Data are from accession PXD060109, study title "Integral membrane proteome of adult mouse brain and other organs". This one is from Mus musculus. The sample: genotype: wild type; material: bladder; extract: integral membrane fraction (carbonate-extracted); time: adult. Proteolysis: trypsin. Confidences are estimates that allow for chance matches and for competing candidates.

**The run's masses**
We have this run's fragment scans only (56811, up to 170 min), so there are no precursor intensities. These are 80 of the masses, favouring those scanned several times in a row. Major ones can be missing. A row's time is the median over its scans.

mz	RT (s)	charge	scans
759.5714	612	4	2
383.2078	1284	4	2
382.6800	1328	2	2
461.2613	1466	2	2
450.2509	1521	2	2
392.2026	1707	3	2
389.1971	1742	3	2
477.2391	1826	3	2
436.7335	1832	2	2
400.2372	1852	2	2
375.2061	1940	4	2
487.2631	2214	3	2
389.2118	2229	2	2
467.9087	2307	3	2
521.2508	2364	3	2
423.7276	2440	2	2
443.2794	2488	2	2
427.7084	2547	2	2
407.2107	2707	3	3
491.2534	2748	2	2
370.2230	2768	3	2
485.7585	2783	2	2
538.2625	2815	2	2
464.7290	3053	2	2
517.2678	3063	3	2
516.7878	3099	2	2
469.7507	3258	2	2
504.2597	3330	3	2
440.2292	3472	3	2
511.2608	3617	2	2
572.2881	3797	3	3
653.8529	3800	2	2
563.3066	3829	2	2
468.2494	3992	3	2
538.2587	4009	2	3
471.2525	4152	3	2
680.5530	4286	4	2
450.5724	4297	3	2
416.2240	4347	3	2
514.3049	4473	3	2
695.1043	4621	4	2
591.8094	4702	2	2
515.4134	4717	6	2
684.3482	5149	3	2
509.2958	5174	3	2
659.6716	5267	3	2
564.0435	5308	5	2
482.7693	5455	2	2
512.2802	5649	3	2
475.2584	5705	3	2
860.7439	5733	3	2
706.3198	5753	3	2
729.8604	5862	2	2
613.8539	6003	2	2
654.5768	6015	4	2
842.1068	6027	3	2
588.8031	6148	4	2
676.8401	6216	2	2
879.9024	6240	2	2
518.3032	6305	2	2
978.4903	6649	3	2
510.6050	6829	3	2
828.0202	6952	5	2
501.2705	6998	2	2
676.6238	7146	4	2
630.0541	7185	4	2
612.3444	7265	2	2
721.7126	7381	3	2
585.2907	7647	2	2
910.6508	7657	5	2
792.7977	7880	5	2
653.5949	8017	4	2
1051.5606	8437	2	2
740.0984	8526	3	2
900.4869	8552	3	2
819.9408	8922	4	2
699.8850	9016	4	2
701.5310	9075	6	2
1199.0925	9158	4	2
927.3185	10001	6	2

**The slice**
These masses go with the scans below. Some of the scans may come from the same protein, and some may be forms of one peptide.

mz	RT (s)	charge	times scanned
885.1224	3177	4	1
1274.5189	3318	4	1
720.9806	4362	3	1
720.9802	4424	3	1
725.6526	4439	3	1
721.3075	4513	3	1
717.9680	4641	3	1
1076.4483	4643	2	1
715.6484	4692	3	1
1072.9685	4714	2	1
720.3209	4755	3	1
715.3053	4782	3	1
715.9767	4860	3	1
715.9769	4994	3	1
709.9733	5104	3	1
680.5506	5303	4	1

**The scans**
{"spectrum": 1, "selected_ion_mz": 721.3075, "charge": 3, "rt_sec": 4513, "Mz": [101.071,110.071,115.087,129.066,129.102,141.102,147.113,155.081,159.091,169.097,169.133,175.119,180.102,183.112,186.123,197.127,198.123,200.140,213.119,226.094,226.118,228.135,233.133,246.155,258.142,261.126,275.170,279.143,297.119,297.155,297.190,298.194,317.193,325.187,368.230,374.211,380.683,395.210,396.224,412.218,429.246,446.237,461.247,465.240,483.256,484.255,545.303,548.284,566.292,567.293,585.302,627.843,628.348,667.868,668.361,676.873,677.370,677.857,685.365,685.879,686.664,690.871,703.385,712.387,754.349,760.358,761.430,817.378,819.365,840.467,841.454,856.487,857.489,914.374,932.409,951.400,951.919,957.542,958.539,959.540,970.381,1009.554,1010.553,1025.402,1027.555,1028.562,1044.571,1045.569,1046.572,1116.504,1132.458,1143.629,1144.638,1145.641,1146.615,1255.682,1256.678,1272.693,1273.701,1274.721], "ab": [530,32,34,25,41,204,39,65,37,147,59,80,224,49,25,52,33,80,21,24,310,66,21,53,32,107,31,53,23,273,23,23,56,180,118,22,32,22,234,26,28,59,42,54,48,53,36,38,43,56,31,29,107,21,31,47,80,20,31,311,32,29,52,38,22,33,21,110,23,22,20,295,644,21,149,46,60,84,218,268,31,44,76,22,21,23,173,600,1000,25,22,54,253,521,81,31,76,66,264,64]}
Call: LM[Oxidation]LQDHC[Carbamidomethyl]C[Carbamidomethyl]GVN[Deamidated]GPSDWQK
Assignment confidence: 90%
Also possible: -
Peak labels: 101.071: immonium Q | 110.071: immonium H | 129.102: y1-H2O | 147.113: y1 | 159.091: immonium W | 197.127: b2-CH4SO | 233.133: a2 | 258.142: y2-NH3 | 261.126: b2 | 275.170: y2 | 374.211: b3 | 380.683: y6++ | 461.247: y3 | 484.255: b4-H2O | 754.349: b6 | 760.358: y6 | 817.378: y7 | 914.374: b7 | 932.409: y8 | 951.400: y16++

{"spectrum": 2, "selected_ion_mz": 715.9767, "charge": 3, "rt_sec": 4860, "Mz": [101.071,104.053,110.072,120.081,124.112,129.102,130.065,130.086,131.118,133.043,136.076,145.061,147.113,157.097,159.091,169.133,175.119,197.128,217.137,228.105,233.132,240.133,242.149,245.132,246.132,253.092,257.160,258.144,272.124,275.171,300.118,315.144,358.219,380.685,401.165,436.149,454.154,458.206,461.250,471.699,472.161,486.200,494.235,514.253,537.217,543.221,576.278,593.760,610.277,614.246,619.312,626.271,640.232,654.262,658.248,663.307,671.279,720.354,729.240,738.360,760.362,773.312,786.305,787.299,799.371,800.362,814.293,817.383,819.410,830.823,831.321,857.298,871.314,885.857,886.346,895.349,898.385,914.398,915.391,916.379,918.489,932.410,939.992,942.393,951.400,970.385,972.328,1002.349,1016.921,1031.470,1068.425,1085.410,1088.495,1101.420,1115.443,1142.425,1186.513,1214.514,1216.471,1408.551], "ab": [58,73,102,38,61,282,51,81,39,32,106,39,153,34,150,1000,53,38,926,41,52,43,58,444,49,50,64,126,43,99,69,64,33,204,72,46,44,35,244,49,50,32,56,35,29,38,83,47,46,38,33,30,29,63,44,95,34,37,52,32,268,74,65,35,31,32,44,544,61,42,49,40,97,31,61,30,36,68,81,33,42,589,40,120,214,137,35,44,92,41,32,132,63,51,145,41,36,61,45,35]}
Compared with scan 1, the neutral mass is about 15.99 Da lighter. The peaks in common include scan 1's y1, y2, y3, y6, y6++, y7, y8 and y16++. Moved by the same mass: that scan's b2 to 245.132, b3 to 358.219, b6 to 738.360, b7 to 898.385.
Call: LMLQDHC[Carbamidomethyl]C[Carbamidomethyl]GVN[Deamidated]GPSDWQK
Assignment confidence: 99%
Also possible: -
Peak labels: 101.071: immonium Q | 104.053: immonium M | 110.072: immonium H | 129.102: y1-H2O | 130.086: y1-NH3 | 133.043: immonium C(cam) | 147.113: y1 | 157.097: int. GV | 159.091: immonium W | 217.137: a2 | 242.149: int. LQ | 245.132: b2 | 246.132: b2 isotope | 253.092: int. DH | 257.160: y2-H2O | 258.144: y2-NH3 | 272.124: int. GVN[Deamidated] | 275.171: y2 | 300.118: int. PSD | 315.144: int. WQ | 358.219: b3 | 380.685: y6++ | 461.250: y3 | 486.200: int. PSDW | 494.235: int. LQDH | 576.278: y4 | 663.307: y5 | 720.354: b6-H2O | 738.360: b6 | 760.362: y6 | 773.312: y13++ | 799.371: y7-H2O | 800.362: y7-NH3 | 817.383: y7 | 830.823: y14++ | 831.321: y14++ isotope | 885.857: y15-H2O++ | 886.346: y15-NH3++ | 898.385: b7 | 914.398: y8-H2O | 915.391: y8-NH3 | 932.410: y8 | 942.393: y16-H2O++ | 951.400: y16++ | 1016.921: y17++ | 1031.470: y9 | 1088.495: y10 | 1115.443: b9 | 1186.513: a10 | 1214.514: b10 | 1408.551: y12

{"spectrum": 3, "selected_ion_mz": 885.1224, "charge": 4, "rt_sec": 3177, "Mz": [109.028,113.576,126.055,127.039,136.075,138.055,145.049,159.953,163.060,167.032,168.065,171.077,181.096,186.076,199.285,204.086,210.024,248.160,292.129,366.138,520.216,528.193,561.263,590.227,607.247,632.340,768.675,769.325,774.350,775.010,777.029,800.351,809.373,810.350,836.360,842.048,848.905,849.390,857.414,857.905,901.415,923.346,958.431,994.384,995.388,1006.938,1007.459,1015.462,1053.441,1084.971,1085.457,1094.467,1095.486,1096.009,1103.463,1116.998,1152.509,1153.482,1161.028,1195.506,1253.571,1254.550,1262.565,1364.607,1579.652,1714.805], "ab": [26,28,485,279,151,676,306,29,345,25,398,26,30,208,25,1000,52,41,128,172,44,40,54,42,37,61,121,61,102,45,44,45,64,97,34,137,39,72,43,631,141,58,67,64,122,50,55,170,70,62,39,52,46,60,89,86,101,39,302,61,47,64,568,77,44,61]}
Call: YQN[Glycan:HexNAc2Hex5]NSPPTNDDEWKNNGVTK
Assignment confidence: 90%
Also possible: -
Peak labels: 136.075: immonium Y | 138.055: HexNAc fragment | 168.065: HexNAc-2H2O | 186.076: HexNAc-H2O | 204.086: HexNAc | 248.160: y2 | 292.129: b2 | 366.138: HexHexNAc | 520.216: b4 | 528.193: Hex2HexNAc | 590.227: b5-NH3 | 607.247: b5 | 632.340: y6 | 774.350: Y0+++ | 809.373: y14++ | 836.360: b14-H2O++ | 842.048: Y1+++ | 848.905: y15-H2O++ | 849.390: y15-NH3++ | 857.905: y15++ | 901.415: y16++ | 958.431: y17++ | 1006.938: y18-NH3++ | 1015.462: y18++ | 1161.028: Y0++ | 1262.565: Y1++ | 1714.805: y15

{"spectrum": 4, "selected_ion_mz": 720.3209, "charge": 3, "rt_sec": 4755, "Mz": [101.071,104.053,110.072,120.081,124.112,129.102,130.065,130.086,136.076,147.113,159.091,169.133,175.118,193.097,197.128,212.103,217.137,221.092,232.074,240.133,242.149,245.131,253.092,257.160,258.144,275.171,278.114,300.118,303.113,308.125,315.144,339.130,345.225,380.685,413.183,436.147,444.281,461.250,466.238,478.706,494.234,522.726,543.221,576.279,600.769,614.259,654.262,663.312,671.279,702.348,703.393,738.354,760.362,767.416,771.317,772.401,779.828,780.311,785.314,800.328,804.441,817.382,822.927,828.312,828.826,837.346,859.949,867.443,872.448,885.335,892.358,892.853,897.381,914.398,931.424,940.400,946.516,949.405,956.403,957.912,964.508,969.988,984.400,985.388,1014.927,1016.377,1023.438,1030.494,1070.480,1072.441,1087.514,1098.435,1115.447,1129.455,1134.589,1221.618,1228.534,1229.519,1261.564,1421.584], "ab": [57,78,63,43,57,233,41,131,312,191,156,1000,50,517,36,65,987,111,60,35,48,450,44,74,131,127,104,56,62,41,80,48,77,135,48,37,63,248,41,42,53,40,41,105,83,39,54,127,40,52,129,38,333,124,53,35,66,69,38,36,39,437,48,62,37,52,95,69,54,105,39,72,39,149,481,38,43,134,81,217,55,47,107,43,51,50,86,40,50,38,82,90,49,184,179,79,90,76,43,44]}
Against scan 2, the neutral mass is about 13.03 Da heavier. Recurring here: scan 2's y1, y2, y3, y4, y5, y6, y6++ and y7. Moved by the same mass, divided by the ion's charge: that scan's y12 to 1421.584, y13++ to 779.828, y14++ to 837.346, y16++ to 957.912, y17++ to 1023.438.
Call: LMLQDHC[Carbamidomethyl]C[Propionamide]GVNGPSDWQK
Assignment confidence: 90%
Also possible: -
Peak labels: 101.071: immonium Q | 104.053: immonium M | 110.072: immonium H | 129.102: y1-H2O | 130.086: y1-NH3 | 147.113: y1 | 159.091: immonium W | 217.137: a2 | 232.074: int. C[Propionamide]G | 242.149: int. LQ | 245.131: b2 | 253.092: int. DH | 257.160: y2-H2O | 258.144: y2-NH3 | 275.171: y2 | 300.118: int. PSD | 315.144: int. WQ | 380.685: y6++ | 461.250: y3 | 494.234: int. LQDH | 576.279: y4 | 614.259: int. PSDWQ | 663.312: y5 | 738.354: b6 | 760.362: y6 | 771.317: y13-NH3++ | 779.828: y13++ | 817.382: y7 | 828.826: y14-NH3++ | 837.346: y14++ | 892.358: y15-H2O++ | 892.853: y15-NH3++ | 914.398: y8-NH3 | 931.424: y8 | 949.405: y16-NH3++ | 957.912: y16++ | 1014.927: y17-NH3++ | 1023.438: y17++ | 1030.494: y9 | 1070.480: y10-NH3 | 1072.441: b8 | 1087.514: y10 | 1129.455: b9 | 1228.534: b10 | 1261.564: y11 | 1421.584: y12

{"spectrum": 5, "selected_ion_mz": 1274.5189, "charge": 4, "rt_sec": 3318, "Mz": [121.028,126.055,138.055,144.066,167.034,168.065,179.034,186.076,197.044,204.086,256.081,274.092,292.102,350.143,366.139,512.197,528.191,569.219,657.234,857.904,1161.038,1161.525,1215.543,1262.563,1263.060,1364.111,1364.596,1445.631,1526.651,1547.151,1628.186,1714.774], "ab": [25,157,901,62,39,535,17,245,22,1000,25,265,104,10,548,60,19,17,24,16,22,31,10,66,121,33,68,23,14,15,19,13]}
Call: no reliable match

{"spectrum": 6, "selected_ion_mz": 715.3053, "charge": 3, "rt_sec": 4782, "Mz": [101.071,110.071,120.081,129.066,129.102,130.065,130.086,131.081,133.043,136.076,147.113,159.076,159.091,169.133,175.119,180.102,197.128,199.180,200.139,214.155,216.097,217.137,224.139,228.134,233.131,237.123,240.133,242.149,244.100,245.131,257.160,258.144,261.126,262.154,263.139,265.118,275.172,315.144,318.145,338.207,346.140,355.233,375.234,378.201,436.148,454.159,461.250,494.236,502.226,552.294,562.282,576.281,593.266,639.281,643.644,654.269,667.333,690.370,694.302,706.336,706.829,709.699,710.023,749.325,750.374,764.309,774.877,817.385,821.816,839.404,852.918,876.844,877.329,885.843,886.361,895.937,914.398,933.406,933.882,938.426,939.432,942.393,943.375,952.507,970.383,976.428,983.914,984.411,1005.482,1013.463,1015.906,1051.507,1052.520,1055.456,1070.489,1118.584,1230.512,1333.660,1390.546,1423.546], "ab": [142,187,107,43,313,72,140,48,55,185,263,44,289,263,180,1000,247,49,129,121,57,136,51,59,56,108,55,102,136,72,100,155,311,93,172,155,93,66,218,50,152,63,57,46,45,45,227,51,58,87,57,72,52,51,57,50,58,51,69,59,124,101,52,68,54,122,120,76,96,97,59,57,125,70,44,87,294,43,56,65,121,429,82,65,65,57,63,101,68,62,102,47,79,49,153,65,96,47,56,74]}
Relative to scan 1, the neutral mass is about 18.01 Da lighter. Shared peaks include that scan's b2, y1, y2, y3 and y7. Moved by the same mass, divided by the ion's charge: scan 1's y16++ to 942.393.
Call: LM[Oxidation]LQDHC[Carbamidomethyl]C[Carbamidomethyl]GVN[Ammonia-loss]GPSDWQK
Assignment confidence: 75%
Also possible: -
Peak labels: 101.071: immonium Q | 110.071: immonium H | 129.102: y1-H2O | 130.086: y1-NH3 | 133.043: immonium C(cam) | 147.113: y1 | 159.091: immonium W | 197.128: b2-CH4SO | 233.131: a2 | 257.160: y2-H2O | 258.144: y2-NH3 | 261.126: b2 | 275.172: y2 | 461.250: y3 | 494.236: int. LQDH | 576.281: y4 | 764.309: y13++ | 817.385: y7 | 821.816: y14++ | 876.844: y15-H2O++ | 877.329: y15-NH3++ | 885.843: y15++ | 914.398: b7 | 933.882: y16-NH3++ | 942.393: y16++ | 983.914: y17-CH4SO++ | 984.411: y17-CH4SO++ isotope | 1013.463: y9 | 1015.906: y17++ | 1070.489: y10 | 1230.512: b10 | 1390.546: y12

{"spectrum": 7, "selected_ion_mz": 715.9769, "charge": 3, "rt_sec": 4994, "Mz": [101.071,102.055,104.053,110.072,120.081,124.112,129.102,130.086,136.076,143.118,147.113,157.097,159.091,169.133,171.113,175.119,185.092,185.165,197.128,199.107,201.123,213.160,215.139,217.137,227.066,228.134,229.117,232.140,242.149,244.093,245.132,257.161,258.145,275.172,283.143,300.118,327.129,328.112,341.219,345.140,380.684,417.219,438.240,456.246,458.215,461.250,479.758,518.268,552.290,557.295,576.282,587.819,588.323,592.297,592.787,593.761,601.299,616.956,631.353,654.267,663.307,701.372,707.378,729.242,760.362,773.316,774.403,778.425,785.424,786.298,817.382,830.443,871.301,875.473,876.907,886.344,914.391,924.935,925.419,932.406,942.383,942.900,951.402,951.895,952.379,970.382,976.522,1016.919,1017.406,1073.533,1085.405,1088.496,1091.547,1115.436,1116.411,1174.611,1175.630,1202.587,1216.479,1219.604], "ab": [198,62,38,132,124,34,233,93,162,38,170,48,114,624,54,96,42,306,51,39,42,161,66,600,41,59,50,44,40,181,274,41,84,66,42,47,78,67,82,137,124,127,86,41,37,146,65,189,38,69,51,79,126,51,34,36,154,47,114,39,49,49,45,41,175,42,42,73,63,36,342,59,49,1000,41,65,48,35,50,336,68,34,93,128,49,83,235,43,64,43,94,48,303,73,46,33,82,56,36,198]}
The same precursor as scan 2, but 2 min later. The peaks in common include scan 2's y6, y6++, y7, y8, y10, y13++, y16++ and y17++.
Call: LMLQDHC[Carbamidomethyl]C[Carbamidomethyl]GVN[Deamidated]GPSDWQK
Assignment confidence: 99%
Also possible: -
Peak labels: 101.071: immonium Q | 104.053: immonium M | 110.072: immonium H | 129.102: y1-H2O | 130.086: y1-NH3 | 147.113: y1 | 159.091: immonium W | 217.137: a2 | 245.132: b2 | 257.161: y2-H2O | 258.145: y2-NH3 | 275.172: y2 | 300.118: int. PSD | 380.684: y6++ | 461.250: y3 | 576.282: y4 | 601.299: b5 | 663.307: y5 | 760.362: y6 | 773.316: y13++ | 817.382: y7 | 886.344: y15-NH3++ | 914.391: y8-H2O | 932.406: y8 | 942.383: y16-H2O++ | 951.402: y16++ | 1016.919: y17++ | 1088.496: y10 | 1115.436: b9

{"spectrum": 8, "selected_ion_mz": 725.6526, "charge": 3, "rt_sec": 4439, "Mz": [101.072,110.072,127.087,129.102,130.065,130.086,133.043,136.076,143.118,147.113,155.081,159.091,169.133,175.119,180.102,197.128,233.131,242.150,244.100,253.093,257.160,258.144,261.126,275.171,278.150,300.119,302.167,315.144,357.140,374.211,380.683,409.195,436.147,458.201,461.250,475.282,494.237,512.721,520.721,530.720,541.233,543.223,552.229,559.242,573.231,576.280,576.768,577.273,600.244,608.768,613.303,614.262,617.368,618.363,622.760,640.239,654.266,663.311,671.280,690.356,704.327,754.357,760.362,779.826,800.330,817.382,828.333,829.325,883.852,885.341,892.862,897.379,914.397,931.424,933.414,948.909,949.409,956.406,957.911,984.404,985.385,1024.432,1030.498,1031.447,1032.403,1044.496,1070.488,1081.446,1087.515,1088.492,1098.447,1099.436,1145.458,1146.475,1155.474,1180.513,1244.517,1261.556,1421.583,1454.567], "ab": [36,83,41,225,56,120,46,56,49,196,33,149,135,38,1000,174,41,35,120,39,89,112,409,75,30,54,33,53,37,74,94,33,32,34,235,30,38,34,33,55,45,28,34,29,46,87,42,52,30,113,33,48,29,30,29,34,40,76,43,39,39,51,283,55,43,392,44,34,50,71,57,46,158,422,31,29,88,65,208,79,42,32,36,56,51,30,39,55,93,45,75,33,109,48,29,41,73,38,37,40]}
Against scan 4, the neutral mass is about 16.00 Da heavier. Recurring here: that scan's y7, y8, y9, y10, y11, y12, y13++ and y16++. Moved by the same mass, divided by the ion's charge: that scan's b2 to 261.126, b6 to 754.357, b9 to 1145.458, b10 to 1244.517, y17++ to 1031.447.
Call: LM[Oxidation]LQDHC[Carbamidomethyl]C[Propionamide]GVNGPSDWQK
Assignment confidence: 90%
Also possible: -
Peak labels: 101.072: immonium Q | 110.072: immonium H | 127.087: int. GP-CO | 129.102: y1-H2O | 130.086: y1-NH3 | 133.043: immonium C(cam) | 147.113: y1 | 155.081: int. GP | 159.091: immonium W | 197.128: b2-CH4SO | 233.131: a2 | 242.150: int. LQ | 253.093: int. DH | 257.160: y2-H2O | 258.144: y2-NH3 | 261.126: b2 | 275.171: y2 | 300.119: int. PSD | 315.144: int. WQ | 357.140: int. GPSD | 374.211: b3 | 380.683: y6++ | 409.195: y7++ | 461.250: y3 | 494.237: int. LQDH | 559.242: y4-NH3 | 573.231: b9++ | 576.280: y4 | 622.760: b10++ | 663.311: y5 | 671.280: b11-NH3++ | 690.356: b6-CH4SO | 754.357: b6 | 760.362: y6 | 779.826: y13++ | 800.330: b14++ | 817.382: y7 | 828.333: y14-H2O++ | 892.862: y15-NH3++ | 914.397: b7 | 931.424: y8 | 948.909: y16-H2O++ | 949.409: y16-NH3++ | 957.911: y16++ | 1024.432: b8-CH4SO | 1030.498: y9 | 1031.447: y17++ | 1070.488: y10-NH3 | 1087.515: y10 | 1145.458: b9 | 1244.517: b10 | 1261.556: y11 | 1421.583: y12

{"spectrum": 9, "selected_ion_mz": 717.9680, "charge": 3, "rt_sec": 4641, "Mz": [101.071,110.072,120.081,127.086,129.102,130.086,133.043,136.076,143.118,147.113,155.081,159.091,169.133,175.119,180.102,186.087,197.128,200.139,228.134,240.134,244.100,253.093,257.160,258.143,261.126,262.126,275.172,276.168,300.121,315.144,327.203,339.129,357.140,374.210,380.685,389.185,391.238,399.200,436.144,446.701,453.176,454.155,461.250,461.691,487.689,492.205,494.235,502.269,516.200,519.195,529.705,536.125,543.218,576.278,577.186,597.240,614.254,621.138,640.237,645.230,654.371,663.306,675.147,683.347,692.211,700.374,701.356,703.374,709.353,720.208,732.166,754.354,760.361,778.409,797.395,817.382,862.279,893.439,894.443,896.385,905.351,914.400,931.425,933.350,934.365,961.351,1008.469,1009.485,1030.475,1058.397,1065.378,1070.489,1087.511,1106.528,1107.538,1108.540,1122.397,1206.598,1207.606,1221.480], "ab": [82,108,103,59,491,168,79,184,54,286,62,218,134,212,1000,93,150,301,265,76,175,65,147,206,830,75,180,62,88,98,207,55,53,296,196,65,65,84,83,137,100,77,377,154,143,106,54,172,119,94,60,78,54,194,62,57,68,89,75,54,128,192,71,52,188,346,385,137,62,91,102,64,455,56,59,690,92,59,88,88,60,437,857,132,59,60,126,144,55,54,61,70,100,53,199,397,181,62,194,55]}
Compared with scan 1, the neutral mass is about 10.02 Da lighter. Recurring here: scan 1's b3, b6, y1, y2, y3, y6, y6++ and y7.
Call: LM[Oxidation]LQDHC[Trioxidation]C[Carbamidomethyl]GVNGPSDWQK
Assignment confidence: 90%
Also possible: -
Peak labels: 101.071: immonium Q | 110.072: immonium H | 127.086: int. GP-CO | 129.102: y1-H2O | 130.086: y1-NH3 | 133.043: immonium C(cam) | 147.113: y1 | 155.081: int. GP | 159.091: immonium W | 197.128: b2-CH4SO | 253.093: int. DH | 257.160: y2-H2O | 258.143: y2-NH3 | 261.126: b2 | 275.172: y2 | 300.121: int. PSD | 315.144: int. WQ | 357.140: int. GPSD | 374.210: b3 | 380.685: y6++ | 389.185: int. M[Oxidation]LQ | 453.176: b7++ | 461.250: y3 | 494.235: int. LQDH | 502.269: b4 | 576.278: y4 | 614.254: int. PSDWQ | 663.306: y5 | 754.354: b6 | 760.361: y6 | 817.382: y7 | 905.351: b7 | 914.400: y8-NH3 | 931.425: y8 | 1058.397: b9-CH4SO | 1065.378: b8 | 1070.489: y10-NH3 | 1087.511: y10 | 1122.397: b9

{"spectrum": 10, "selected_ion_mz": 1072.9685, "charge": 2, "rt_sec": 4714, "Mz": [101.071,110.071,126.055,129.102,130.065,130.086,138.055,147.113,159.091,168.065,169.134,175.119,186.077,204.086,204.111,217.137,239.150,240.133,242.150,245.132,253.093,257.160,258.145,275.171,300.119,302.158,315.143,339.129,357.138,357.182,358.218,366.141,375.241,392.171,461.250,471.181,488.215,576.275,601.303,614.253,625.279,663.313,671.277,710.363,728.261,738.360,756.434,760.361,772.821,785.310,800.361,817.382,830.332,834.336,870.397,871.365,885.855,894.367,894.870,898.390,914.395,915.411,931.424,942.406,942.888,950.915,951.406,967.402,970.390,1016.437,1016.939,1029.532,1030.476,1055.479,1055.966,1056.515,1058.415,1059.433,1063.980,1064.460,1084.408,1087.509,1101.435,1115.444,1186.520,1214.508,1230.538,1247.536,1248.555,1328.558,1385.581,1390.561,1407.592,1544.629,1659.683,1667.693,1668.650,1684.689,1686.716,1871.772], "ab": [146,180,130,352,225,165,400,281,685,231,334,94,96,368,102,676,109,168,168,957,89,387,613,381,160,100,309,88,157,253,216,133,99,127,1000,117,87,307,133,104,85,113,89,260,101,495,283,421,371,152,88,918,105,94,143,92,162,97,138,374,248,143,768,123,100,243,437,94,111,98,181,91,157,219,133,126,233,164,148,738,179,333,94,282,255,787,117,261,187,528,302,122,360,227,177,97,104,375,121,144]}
Against scan 2, the neutral mass is about 0.99 Da lighter. Shared peaks include scan 2's b10, y1, y2, y3, y4, y5, y6 and y7. Shifted by that mass, divided by the ion's charge: scan 2's y8 to 931.424, y9 to 1030.476, y10 to 1087.509, y12 to 1407.592, y13++ to 772.821.
Call: LMLQDHC[Carbamidomethyl]C[Carbamidomethyl]GVNGPSDWQK
Assignment confidence: 99%
Also possible: -
Peak labels: 101.071: immonium Q | 110.071: immonium H | 129.102: y1-H2O | 130.086: y1-NH3 | 147.113: y1 | 159.091: immonium W | 217.137: a2 | 242.150: int. LQ | 245.132: b2 | 253.093: int. DH | 257.160: y2-H2O | 258.145: y2-NH3 | 275.171: y2 | 300.119: int. PSD | 315.143: int. WQ | 357.138: int. GPSD | 358.218: b3 | 461.250: y3 | 488.215: int. MLQD | 576.275: y4 | 601.303: b5 | 614.253: int. PSDWQ | 663.313: y5 | 710.363: a6 | 738.360: b6 | 760.361: y6 | 772.821: y13++ | 800.361: y7-NH3 | 817.382: y7 | 830.332: y14++ | 834.336: b15-NH3++ | 870.397: a7 | 885.855: y15-NH3++ | 894.367: y15++ | 894.870: y15++ isotope | 898.390: b7 | 914.395: y8-NH3 | 931.424: y8 | 942.406: y16-NH3++ | 950.915: y16++ | 1016.437: y17++ | 1016.939: y17++ isotope | 1030.476: y9 | 1058.415: b8 | 1063.980: precursor-H2O++ | 1064.460: precursor-NH3++ | 1087.509: y10 | 1115.444: b9 | 1186.520: a10 | 1214.508: b10 | 1230.538: y11-NH3 | 1247.536: y11 | 1328.558: b11 | 1385.581: b12 | 1390.561: y12-NH3 | 1407.592: y12 | 1544.629: y13 | 1659.683: y14 | 1667.693: b15-NH3 | 1684.689: b15

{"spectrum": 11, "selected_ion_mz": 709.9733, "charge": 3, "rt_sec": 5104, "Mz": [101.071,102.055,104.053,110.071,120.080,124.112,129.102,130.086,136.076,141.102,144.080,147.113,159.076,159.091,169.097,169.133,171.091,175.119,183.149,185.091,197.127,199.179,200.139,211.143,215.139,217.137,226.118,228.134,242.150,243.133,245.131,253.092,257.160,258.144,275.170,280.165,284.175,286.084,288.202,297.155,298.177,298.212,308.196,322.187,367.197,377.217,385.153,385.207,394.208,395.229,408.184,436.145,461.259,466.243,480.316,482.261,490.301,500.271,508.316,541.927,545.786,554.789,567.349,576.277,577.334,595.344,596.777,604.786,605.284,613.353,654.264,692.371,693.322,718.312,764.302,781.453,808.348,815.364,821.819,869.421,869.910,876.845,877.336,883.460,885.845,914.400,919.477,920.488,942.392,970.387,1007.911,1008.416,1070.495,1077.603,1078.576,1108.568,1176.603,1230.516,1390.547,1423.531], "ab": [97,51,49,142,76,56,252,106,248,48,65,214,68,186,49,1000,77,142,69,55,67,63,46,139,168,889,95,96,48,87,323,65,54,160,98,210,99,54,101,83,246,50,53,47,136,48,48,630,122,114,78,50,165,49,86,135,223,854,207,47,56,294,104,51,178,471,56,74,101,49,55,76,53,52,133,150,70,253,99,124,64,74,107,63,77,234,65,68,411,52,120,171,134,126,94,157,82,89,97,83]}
Against scan 10, the neutral mass is about 17.02 Da lighter. The peaks in common include scan 10's b2, y1, y2 and y4. Shifted by that mass, divided by the ion's charge: scan 10's y8 to 914.400, y10 to 1070.495, y11 to 1230.516, y12 to 1390.547, y13++ to 764.302.
Call: LMLQDHC[Carbamidomethyl]C[Carbamidomethyl]GVN[Ammonia-loss]GPSDWQK
Assignment confidence: 70%
Also possible: -
Peak labels: 101.071: immonium Q | 104.053: immonium M | 110.071: immonium H | 129.102: y1-H2O | 130.086: y1-NH3 | 147.113: y1 | 159.091: immonium W | 217.137: a2 | 245.131: b2 | 257.160: y2-H2O | 258.144: y2-NH3 | 275.170: y2 | 576.277: y4 | 764.302: y13++ | 821.819: y14++ | 876.845: y15-H2O++ | 877.336: y15-NH3++ | 885.845: y15++ | 914.400: y8 | 942.392: y16++ | 1007.911: y17++ | 1008.416: y17++ isotope | 1070.495: y10 | 1230.516: y11 | 1390.547: y12

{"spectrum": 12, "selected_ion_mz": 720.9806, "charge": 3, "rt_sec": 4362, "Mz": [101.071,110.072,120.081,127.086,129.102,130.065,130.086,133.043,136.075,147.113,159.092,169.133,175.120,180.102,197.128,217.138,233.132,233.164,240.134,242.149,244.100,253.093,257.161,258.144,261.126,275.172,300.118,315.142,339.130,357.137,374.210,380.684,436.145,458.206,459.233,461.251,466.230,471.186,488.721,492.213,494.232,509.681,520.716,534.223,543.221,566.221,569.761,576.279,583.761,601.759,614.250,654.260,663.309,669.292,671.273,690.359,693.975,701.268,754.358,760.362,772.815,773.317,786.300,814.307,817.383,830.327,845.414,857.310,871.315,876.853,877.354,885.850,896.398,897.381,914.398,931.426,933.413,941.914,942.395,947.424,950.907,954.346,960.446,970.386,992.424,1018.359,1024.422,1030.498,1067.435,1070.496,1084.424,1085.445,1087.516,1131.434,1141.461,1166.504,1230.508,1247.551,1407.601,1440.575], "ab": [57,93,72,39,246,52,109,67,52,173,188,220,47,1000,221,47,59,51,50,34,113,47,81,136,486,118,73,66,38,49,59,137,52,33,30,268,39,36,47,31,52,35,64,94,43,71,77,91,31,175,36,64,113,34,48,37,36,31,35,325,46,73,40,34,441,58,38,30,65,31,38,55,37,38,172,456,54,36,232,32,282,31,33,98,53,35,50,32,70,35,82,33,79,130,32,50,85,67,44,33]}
Compared with scan 1, the neutral mass is about 0.98 Da lighter. Shared peaks include scan 1's b3, b6, y1, y2, y3, y6, y6++ and y7. Shifted by that mass, divided by the ion's charge: scan 1's y8 to 931.426, y16++ to 950.907.
Call: LM[Oxidation]LQDHC[Carbamidomethyl]C[Carbamidomethyl]GVNGPSDWQK
Assignment confidence: 99%
Also possible: -
Peak labels: 101.071: immonium Q | 110.072: immonium H | 129.102: y1-H2O | 130.086: y1-NH3 | 133.043: immonium C(cam) | 147.113: y1 | 159.092: immonium W | 197.128: b2-CH4SO | 233.132: a2 | 242.149: int. LQ | 253.093: int. DH | 257.161: y2-H2O | 258.144: y2-NH3 | 261.126: b2 | 275.172: y2 | 300.118: int. PSD | 315.142: int. WQ | 374.210: b3 | 380.684: y6++ | 461.251: y3 | 494.232: int. LQDH | 566.221: b9++ | 576.279: y4 | 663.309: y5 | 690.359: b6-CH4SO | 754.358: b6 | 760.362: y6 | 772.815: y13++ | 773.317: y13++ isotope | 817.383: y7 | 830.327: y14++ | 885.850: y15-NH3++ | 931.426: y8 | 942.395: y16-NH3++ | 950.907: y16++ | 992.424: y17-CH4SO++ | 1024.422: y17++ | 1030.498: y9 | 1067.435: b9-CH4SO | 1070.496: y10-NH3 | 1087.516: y10 | 1131.434: b9 | 1166.504: b10-CH4SO | 1230.508: b10 | 1247.551: y11

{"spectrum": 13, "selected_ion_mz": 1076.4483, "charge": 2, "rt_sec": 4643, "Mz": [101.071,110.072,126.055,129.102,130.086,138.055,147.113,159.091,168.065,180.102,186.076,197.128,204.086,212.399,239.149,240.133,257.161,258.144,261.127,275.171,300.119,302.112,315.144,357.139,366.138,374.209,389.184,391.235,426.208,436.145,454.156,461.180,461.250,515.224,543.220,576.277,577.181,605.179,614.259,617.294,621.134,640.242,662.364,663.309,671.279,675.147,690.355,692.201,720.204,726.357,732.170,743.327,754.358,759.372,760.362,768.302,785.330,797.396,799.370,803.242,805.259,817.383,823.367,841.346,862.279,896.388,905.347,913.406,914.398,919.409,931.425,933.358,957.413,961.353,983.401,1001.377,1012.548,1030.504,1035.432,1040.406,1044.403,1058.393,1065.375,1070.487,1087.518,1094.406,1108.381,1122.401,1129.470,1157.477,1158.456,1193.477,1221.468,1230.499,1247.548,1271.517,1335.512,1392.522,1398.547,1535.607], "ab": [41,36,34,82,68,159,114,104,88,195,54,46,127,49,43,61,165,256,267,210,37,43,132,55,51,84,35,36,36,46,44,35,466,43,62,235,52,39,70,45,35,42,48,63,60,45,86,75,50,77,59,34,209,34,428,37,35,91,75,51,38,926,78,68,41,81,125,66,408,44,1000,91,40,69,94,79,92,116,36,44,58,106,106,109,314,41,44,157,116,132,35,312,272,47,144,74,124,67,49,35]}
The same neutral mass as scan 9, at another charge and at about the same time. Shared peaks include scan 9's y2, y3, y4, y5, y6, y7, y8 and y10.
Call: LM[Oxidation]LQDHC[Trioxidation]C[Carbamidomethyl]GVNGPSDWQK
Assignment confidence: 90%
Also possible: -
Peak labels: 101.071: immonium Q | 110.072: immonium H | 129.102: y1-H2O | 130.086: y1-NH3 | 147.113: y1 | 159.091: immonium W | 197.128: b2-CH4SO | 257.161: y2-H2O | 258.144: y2-NH3 | 261.127: b2 | 275.171: y2 | 300.119: int. PSD | 302.112: int. DW | 315.144: int. WQ | 357.139: int. GPSD | 374.209: b3 | 389.184: int. M[Oxidation]LQ | 461.250: y3 | 576.277: y4 | 614.259: int. PSDWQ | 617.294: b5 | 663.309: y5 | 690.355: b6-CH4SO | 726.357: a6 | 754.358: b6 | 760.362: y6 | 768.302: y13++ | 799.370: y7-H2O | 817.383: y7 | 841.346: b7-CH4SO | 905.347: b7 | 914.398: y8-NH3 | 931.425: y8 | 1001.377: b8-CH4SO | 1030.504: y9 | 1065.375: b8 | 1070.487: y10-NH3 | 1087.518: y10 | 1094.406: a9 | 1122.401: b9 | 1157.477: b10-CH4SO | 1193.477: a10 | 1221.468: b10 | 1247.548: y11 | 1271.517: b11-CH4SO | 1335.512: b11 | 1392.522: b12 | 1398.547: y12 | 1535.607: y13

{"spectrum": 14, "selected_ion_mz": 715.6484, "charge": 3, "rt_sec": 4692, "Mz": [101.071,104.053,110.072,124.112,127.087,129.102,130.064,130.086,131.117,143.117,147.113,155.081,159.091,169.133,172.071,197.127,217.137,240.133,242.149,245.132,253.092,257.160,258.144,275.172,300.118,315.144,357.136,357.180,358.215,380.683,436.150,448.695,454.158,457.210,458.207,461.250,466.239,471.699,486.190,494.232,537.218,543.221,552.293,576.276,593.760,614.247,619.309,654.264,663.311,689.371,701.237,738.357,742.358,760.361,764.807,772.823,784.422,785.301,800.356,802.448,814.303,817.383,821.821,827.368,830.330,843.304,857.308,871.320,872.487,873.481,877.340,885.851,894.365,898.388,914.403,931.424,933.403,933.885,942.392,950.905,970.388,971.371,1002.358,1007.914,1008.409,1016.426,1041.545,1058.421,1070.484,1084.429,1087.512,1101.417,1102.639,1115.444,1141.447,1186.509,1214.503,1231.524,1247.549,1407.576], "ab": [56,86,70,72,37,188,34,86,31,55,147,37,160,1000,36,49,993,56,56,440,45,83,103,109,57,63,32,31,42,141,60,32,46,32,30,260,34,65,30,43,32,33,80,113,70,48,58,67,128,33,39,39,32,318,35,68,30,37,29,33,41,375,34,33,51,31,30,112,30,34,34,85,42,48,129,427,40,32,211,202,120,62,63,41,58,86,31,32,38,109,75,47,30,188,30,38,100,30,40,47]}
Same neutral mass as scan 10, in a different charge state and at about the same time. Recurring here: scan 10's y10, y11, y12, y13++, y14++, y15++, y16++ and y17++.
Call: LMLQDHC[Carbamidomethyl]C[Carbamidomethyl]GVNGPSDWQK
Assignment confidence: 99%
Also possible: -
Peak labels: 101.071: immonium Q | 104.053: immonium M | 110.072: immonium H | 127.087: int. GP-CO | 129.102: y1-H2O | 130.086: y1-NH3 | 147.113: y1 | 155.081: int. GP | 159.091: immonium W | 172.071: int. NG | 217.137: a2 | 242.149: int. LQ | 245.132: b2 | 253.092: int. DH | 257.160: y2-H2O | 258.144: y2-NH3 | 275.172: y2 | 300.118: int. PSD | 315.144: int. WQ | 358.215: b3 | 380.683: y6++ | 457.210: y8-H2O++ | 461.250: y3 | 494.232: int. LQDH | 576.276: y4 | 663.311: y5 | 738.357: b6 | 742.358: y6-H2O | 760.361: y6 | 772.823: y13++ | 800.356: y7-NH3 | 817.383: y7 | 821.821: y14-NH3++ | 830.330: y14++ | 885.851: y15-NH3++ | 894.365: y15++ | 898.388: b7 | 914.403: y8-NH3 | 931.424: y8 | 942.392: y16-NH3++ | 950.905: y16++ | 1007.914: y17-NH3++ | 1008.409: y17-NH3++ isotope | 1016.426: y17++ | 1058.421: b8 | 1070.484: y10-NH3 | 1087.512: y10 | 1115.444: b9 | 1186.509: a10 | 1214.503: b10 | 1247.549: y11 | 1407.576: y12

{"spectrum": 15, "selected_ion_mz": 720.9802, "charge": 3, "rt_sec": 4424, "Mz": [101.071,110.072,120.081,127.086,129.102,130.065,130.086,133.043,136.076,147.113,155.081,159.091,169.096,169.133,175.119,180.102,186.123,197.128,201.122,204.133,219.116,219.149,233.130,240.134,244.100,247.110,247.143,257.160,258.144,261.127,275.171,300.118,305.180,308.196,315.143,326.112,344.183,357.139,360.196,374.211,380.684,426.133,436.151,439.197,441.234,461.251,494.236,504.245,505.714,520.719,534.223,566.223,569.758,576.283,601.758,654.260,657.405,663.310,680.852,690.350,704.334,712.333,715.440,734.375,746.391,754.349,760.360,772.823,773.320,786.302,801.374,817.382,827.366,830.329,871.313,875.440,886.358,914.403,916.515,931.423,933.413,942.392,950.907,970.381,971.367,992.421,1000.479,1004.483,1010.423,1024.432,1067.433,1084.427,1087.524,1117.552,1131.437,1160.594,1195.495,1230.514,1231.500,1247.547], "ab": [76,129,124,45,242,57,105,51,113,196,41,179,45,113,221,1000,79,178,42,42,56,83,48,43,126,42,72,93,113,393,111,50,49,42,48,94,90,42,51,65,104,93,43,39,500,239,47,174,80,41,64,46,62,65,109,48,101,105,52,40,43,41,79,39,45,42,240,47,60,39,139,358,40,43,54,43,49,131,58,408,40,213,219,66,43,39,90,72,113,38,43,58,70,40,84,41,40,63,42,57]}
Same precursor as scan 12. Recurring here: that scan's y7, y8, y10, y11, y13++, y14++, y16++ and y17++.
Call: LM[Oxidation]LQDHC[Carbamidomethyl]C[Carbamidomethyl]GVNGPSDWQK
Assignment confidence: 99%
Also possible: -
Peak labels: 101.071: immonium Q | 110.072: immonium H | 129.102: y1-H2O | 130.086: y1-NH3 | 133.043: immonium C(cam) | 147.113: y1 | 159.091: immonium W | 197.128: b2-CH4SO | 233.130: a2 | 257.160: y2-H2O | 258.144: y2-NH3 | 261.127: b2 | 275.171: y2 | 300.118: int. PSD | 357.139: int. GPSD | 374.211: b3 | 380.684: y6++ | 461.251: y3 | 494.236: int. LQDH | 566.223: b9++ | 576.283: y4 | 663.310: y5 | 754.349: b6 | 760.360: y6 | 772.823: y13++ | 773.320: y13++ isotope | 817.382: y7 | 830.329: y14++ | 931.423: y8 | 942.392: y16-NH3++ | 950.907: y16++ | 992.421: y17-CH4SO++ | 1010.423: b8-CH4SO | 1024.432: y17++ | 1067.433: b9-CH4SO | 1087.524: y10 | 1131.437: b9 | 1230.514: b10 | 1247.547: y11

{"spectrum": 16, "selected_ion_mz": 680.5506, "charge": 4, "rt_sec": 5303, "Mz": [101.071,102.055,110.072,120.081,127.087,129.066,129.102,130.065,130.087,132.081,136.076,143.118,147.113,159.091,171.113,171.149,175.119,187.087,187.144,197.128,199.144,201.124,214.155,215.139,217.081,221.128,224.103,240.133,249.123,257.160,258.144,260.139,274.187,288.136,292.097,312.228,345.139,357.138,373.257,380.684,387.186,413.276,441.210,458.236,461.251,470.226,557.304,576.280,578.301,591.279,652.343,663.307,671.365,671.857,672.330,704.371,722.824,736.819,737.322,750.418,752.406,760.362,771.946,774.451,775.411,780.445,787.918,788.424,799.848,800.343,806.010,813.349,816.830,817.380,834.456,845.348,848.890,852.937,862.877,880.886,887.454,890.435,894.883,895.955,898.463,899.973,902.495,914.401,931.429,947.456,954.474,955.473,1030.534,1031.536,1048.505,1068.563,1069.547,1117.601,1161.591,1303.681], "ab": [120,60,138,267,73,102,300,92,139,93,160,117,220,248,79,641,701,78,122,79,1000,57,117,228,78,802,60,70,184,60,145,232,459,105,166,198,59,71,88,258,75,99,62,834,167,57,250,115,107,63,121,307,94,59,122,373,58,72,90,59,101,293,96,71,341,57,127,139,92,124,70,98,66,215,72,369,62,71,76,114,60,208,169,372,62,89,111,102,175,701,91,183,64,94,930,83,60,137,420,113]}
Relative to scan 12, this peptide measures about 558.25 Da heavier. Shared peaks include scan 12's y1, y3, y4, y5, y6, y6++, y7 and y8. Moved by the same mass, divided by the ion's charge: that scan's b9++ to 845.348 (b13++ here).
Call: TWDRLM[Oxidation]LQDHC[Carbamidomethyl]C[Carbamidomethyl]GVNGPSDWQK
Assignment confidence: 99%
Also possible: -
Peak labels: 101.071: immonium Q | 110.072: immonium H | 129.102: y1-H2O | 130.087: y1-NH3 | 147.113: y1 | 159.091: immonium W | 257.160: y2-H2O | 258.144: y2-NH3 | 260.139: a2 | 288.136: b2 | 380.684: y6++ | 461.251: y3 | 576.280: y4 | 663.307: y5 | 736.819: b11++ | 737.322: b11++ isotope | 760.362: y6 | 800.343: y7-NH3 | 816.830: b12++ | 817.380: y7 | 845.348: b13++ | 894.883: b14++ | 914.401: y8-NH3 | 931.429: y8

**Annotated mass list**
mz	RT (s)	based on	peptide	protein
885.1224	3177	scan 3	YQN[Glycan:HexNAc2Hex5]NSPPTNDDEWKNNGVTK	Upk1b
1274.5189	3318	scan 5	unknown	-
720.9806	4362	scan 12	LM[Oxidation]LQDHC[Carbamidomethyl]C[Carbamidomethyl]GVNGPSDWQK	Upk1b
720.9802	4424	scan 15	LM[Oxidation]LQDHC[Carbamidomethyl]C[Carbamidomethyl]GVNGPSDWQK	Upk1b
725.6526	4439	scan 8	LM[Oxidation]LQDHC[Carbamidomethyl]C[Propionamide]GVNGPSDWQK	Upk1b
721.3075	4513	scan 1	LM[Oxidation]LQDHC[Carbamidomethyl]C[Carbamidomethyl]GVN[Deamidated]GPSDWQK	Upk1b
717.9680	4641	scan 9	LM[Oxidation]LQDHC[Trioxidation]C[Carbamidomethyl]GVNGPSDWQK	Upk1b
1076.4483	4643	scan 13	LM[Oxidation]LQDHC[Trioxidation]C[Carbamidomethyl]GVNGPSDWQK	Upk1b
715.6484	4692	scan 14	LMLQDHC[Carbamidomethyl]C[Carbamidomethyl]GVNGPSDWQK	Upk1b
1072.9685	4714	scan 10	LMLQDHC[Carbamidomethyl]C[Carbamidomethyl]GVNGPSDWQK	Upk1b
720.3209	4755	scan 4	LMLQDHC[Carbamidomethyl]C[Propionamide]GVNGPSDWQK	Upk1b
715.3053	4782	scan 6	LM[Oxidation]LQDHC[Carbamidomethyl]C[Carbamidomethyl]GVN[Ammonia-loss]GPSDWQK (uncertain)	Upk1b, if the peptide is right
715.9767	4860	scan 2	LMLQDHC[Carbamidomethyl]C[Carbamidomethyl]GVN[Deamidated]GPSDWQK	Upk1b
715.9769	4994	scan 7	LMLQDHC[Carbamidomethyl]C[Carbamidomethyl]GVN[Deamidated]GPSDWQK	Upk1b
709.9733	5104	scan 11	LMLQDHC[Carbamidomethyl]C[Carbamidomethyl]GVN[Ammonia-loss]GPSDWQK (uncertain)	Upk1b, if the peptide is right
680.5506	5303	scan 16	TWDRLM[Oxidation]LQDHC[Carbamidomethyl]C[Carbamidomethyl]GVNGPSDWQK	Upk1b

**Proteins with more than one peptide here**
- Scans 1, 2, 3, 4, 7, 8, 9, 10, 12, 13, 14, 15 and 16: 3 peptides of Uroplakin-1b (Upk1b, Q9Z2C6). These scans cover residues 129-170 of its 260 residues. Scans 6 and 11 may belong here too.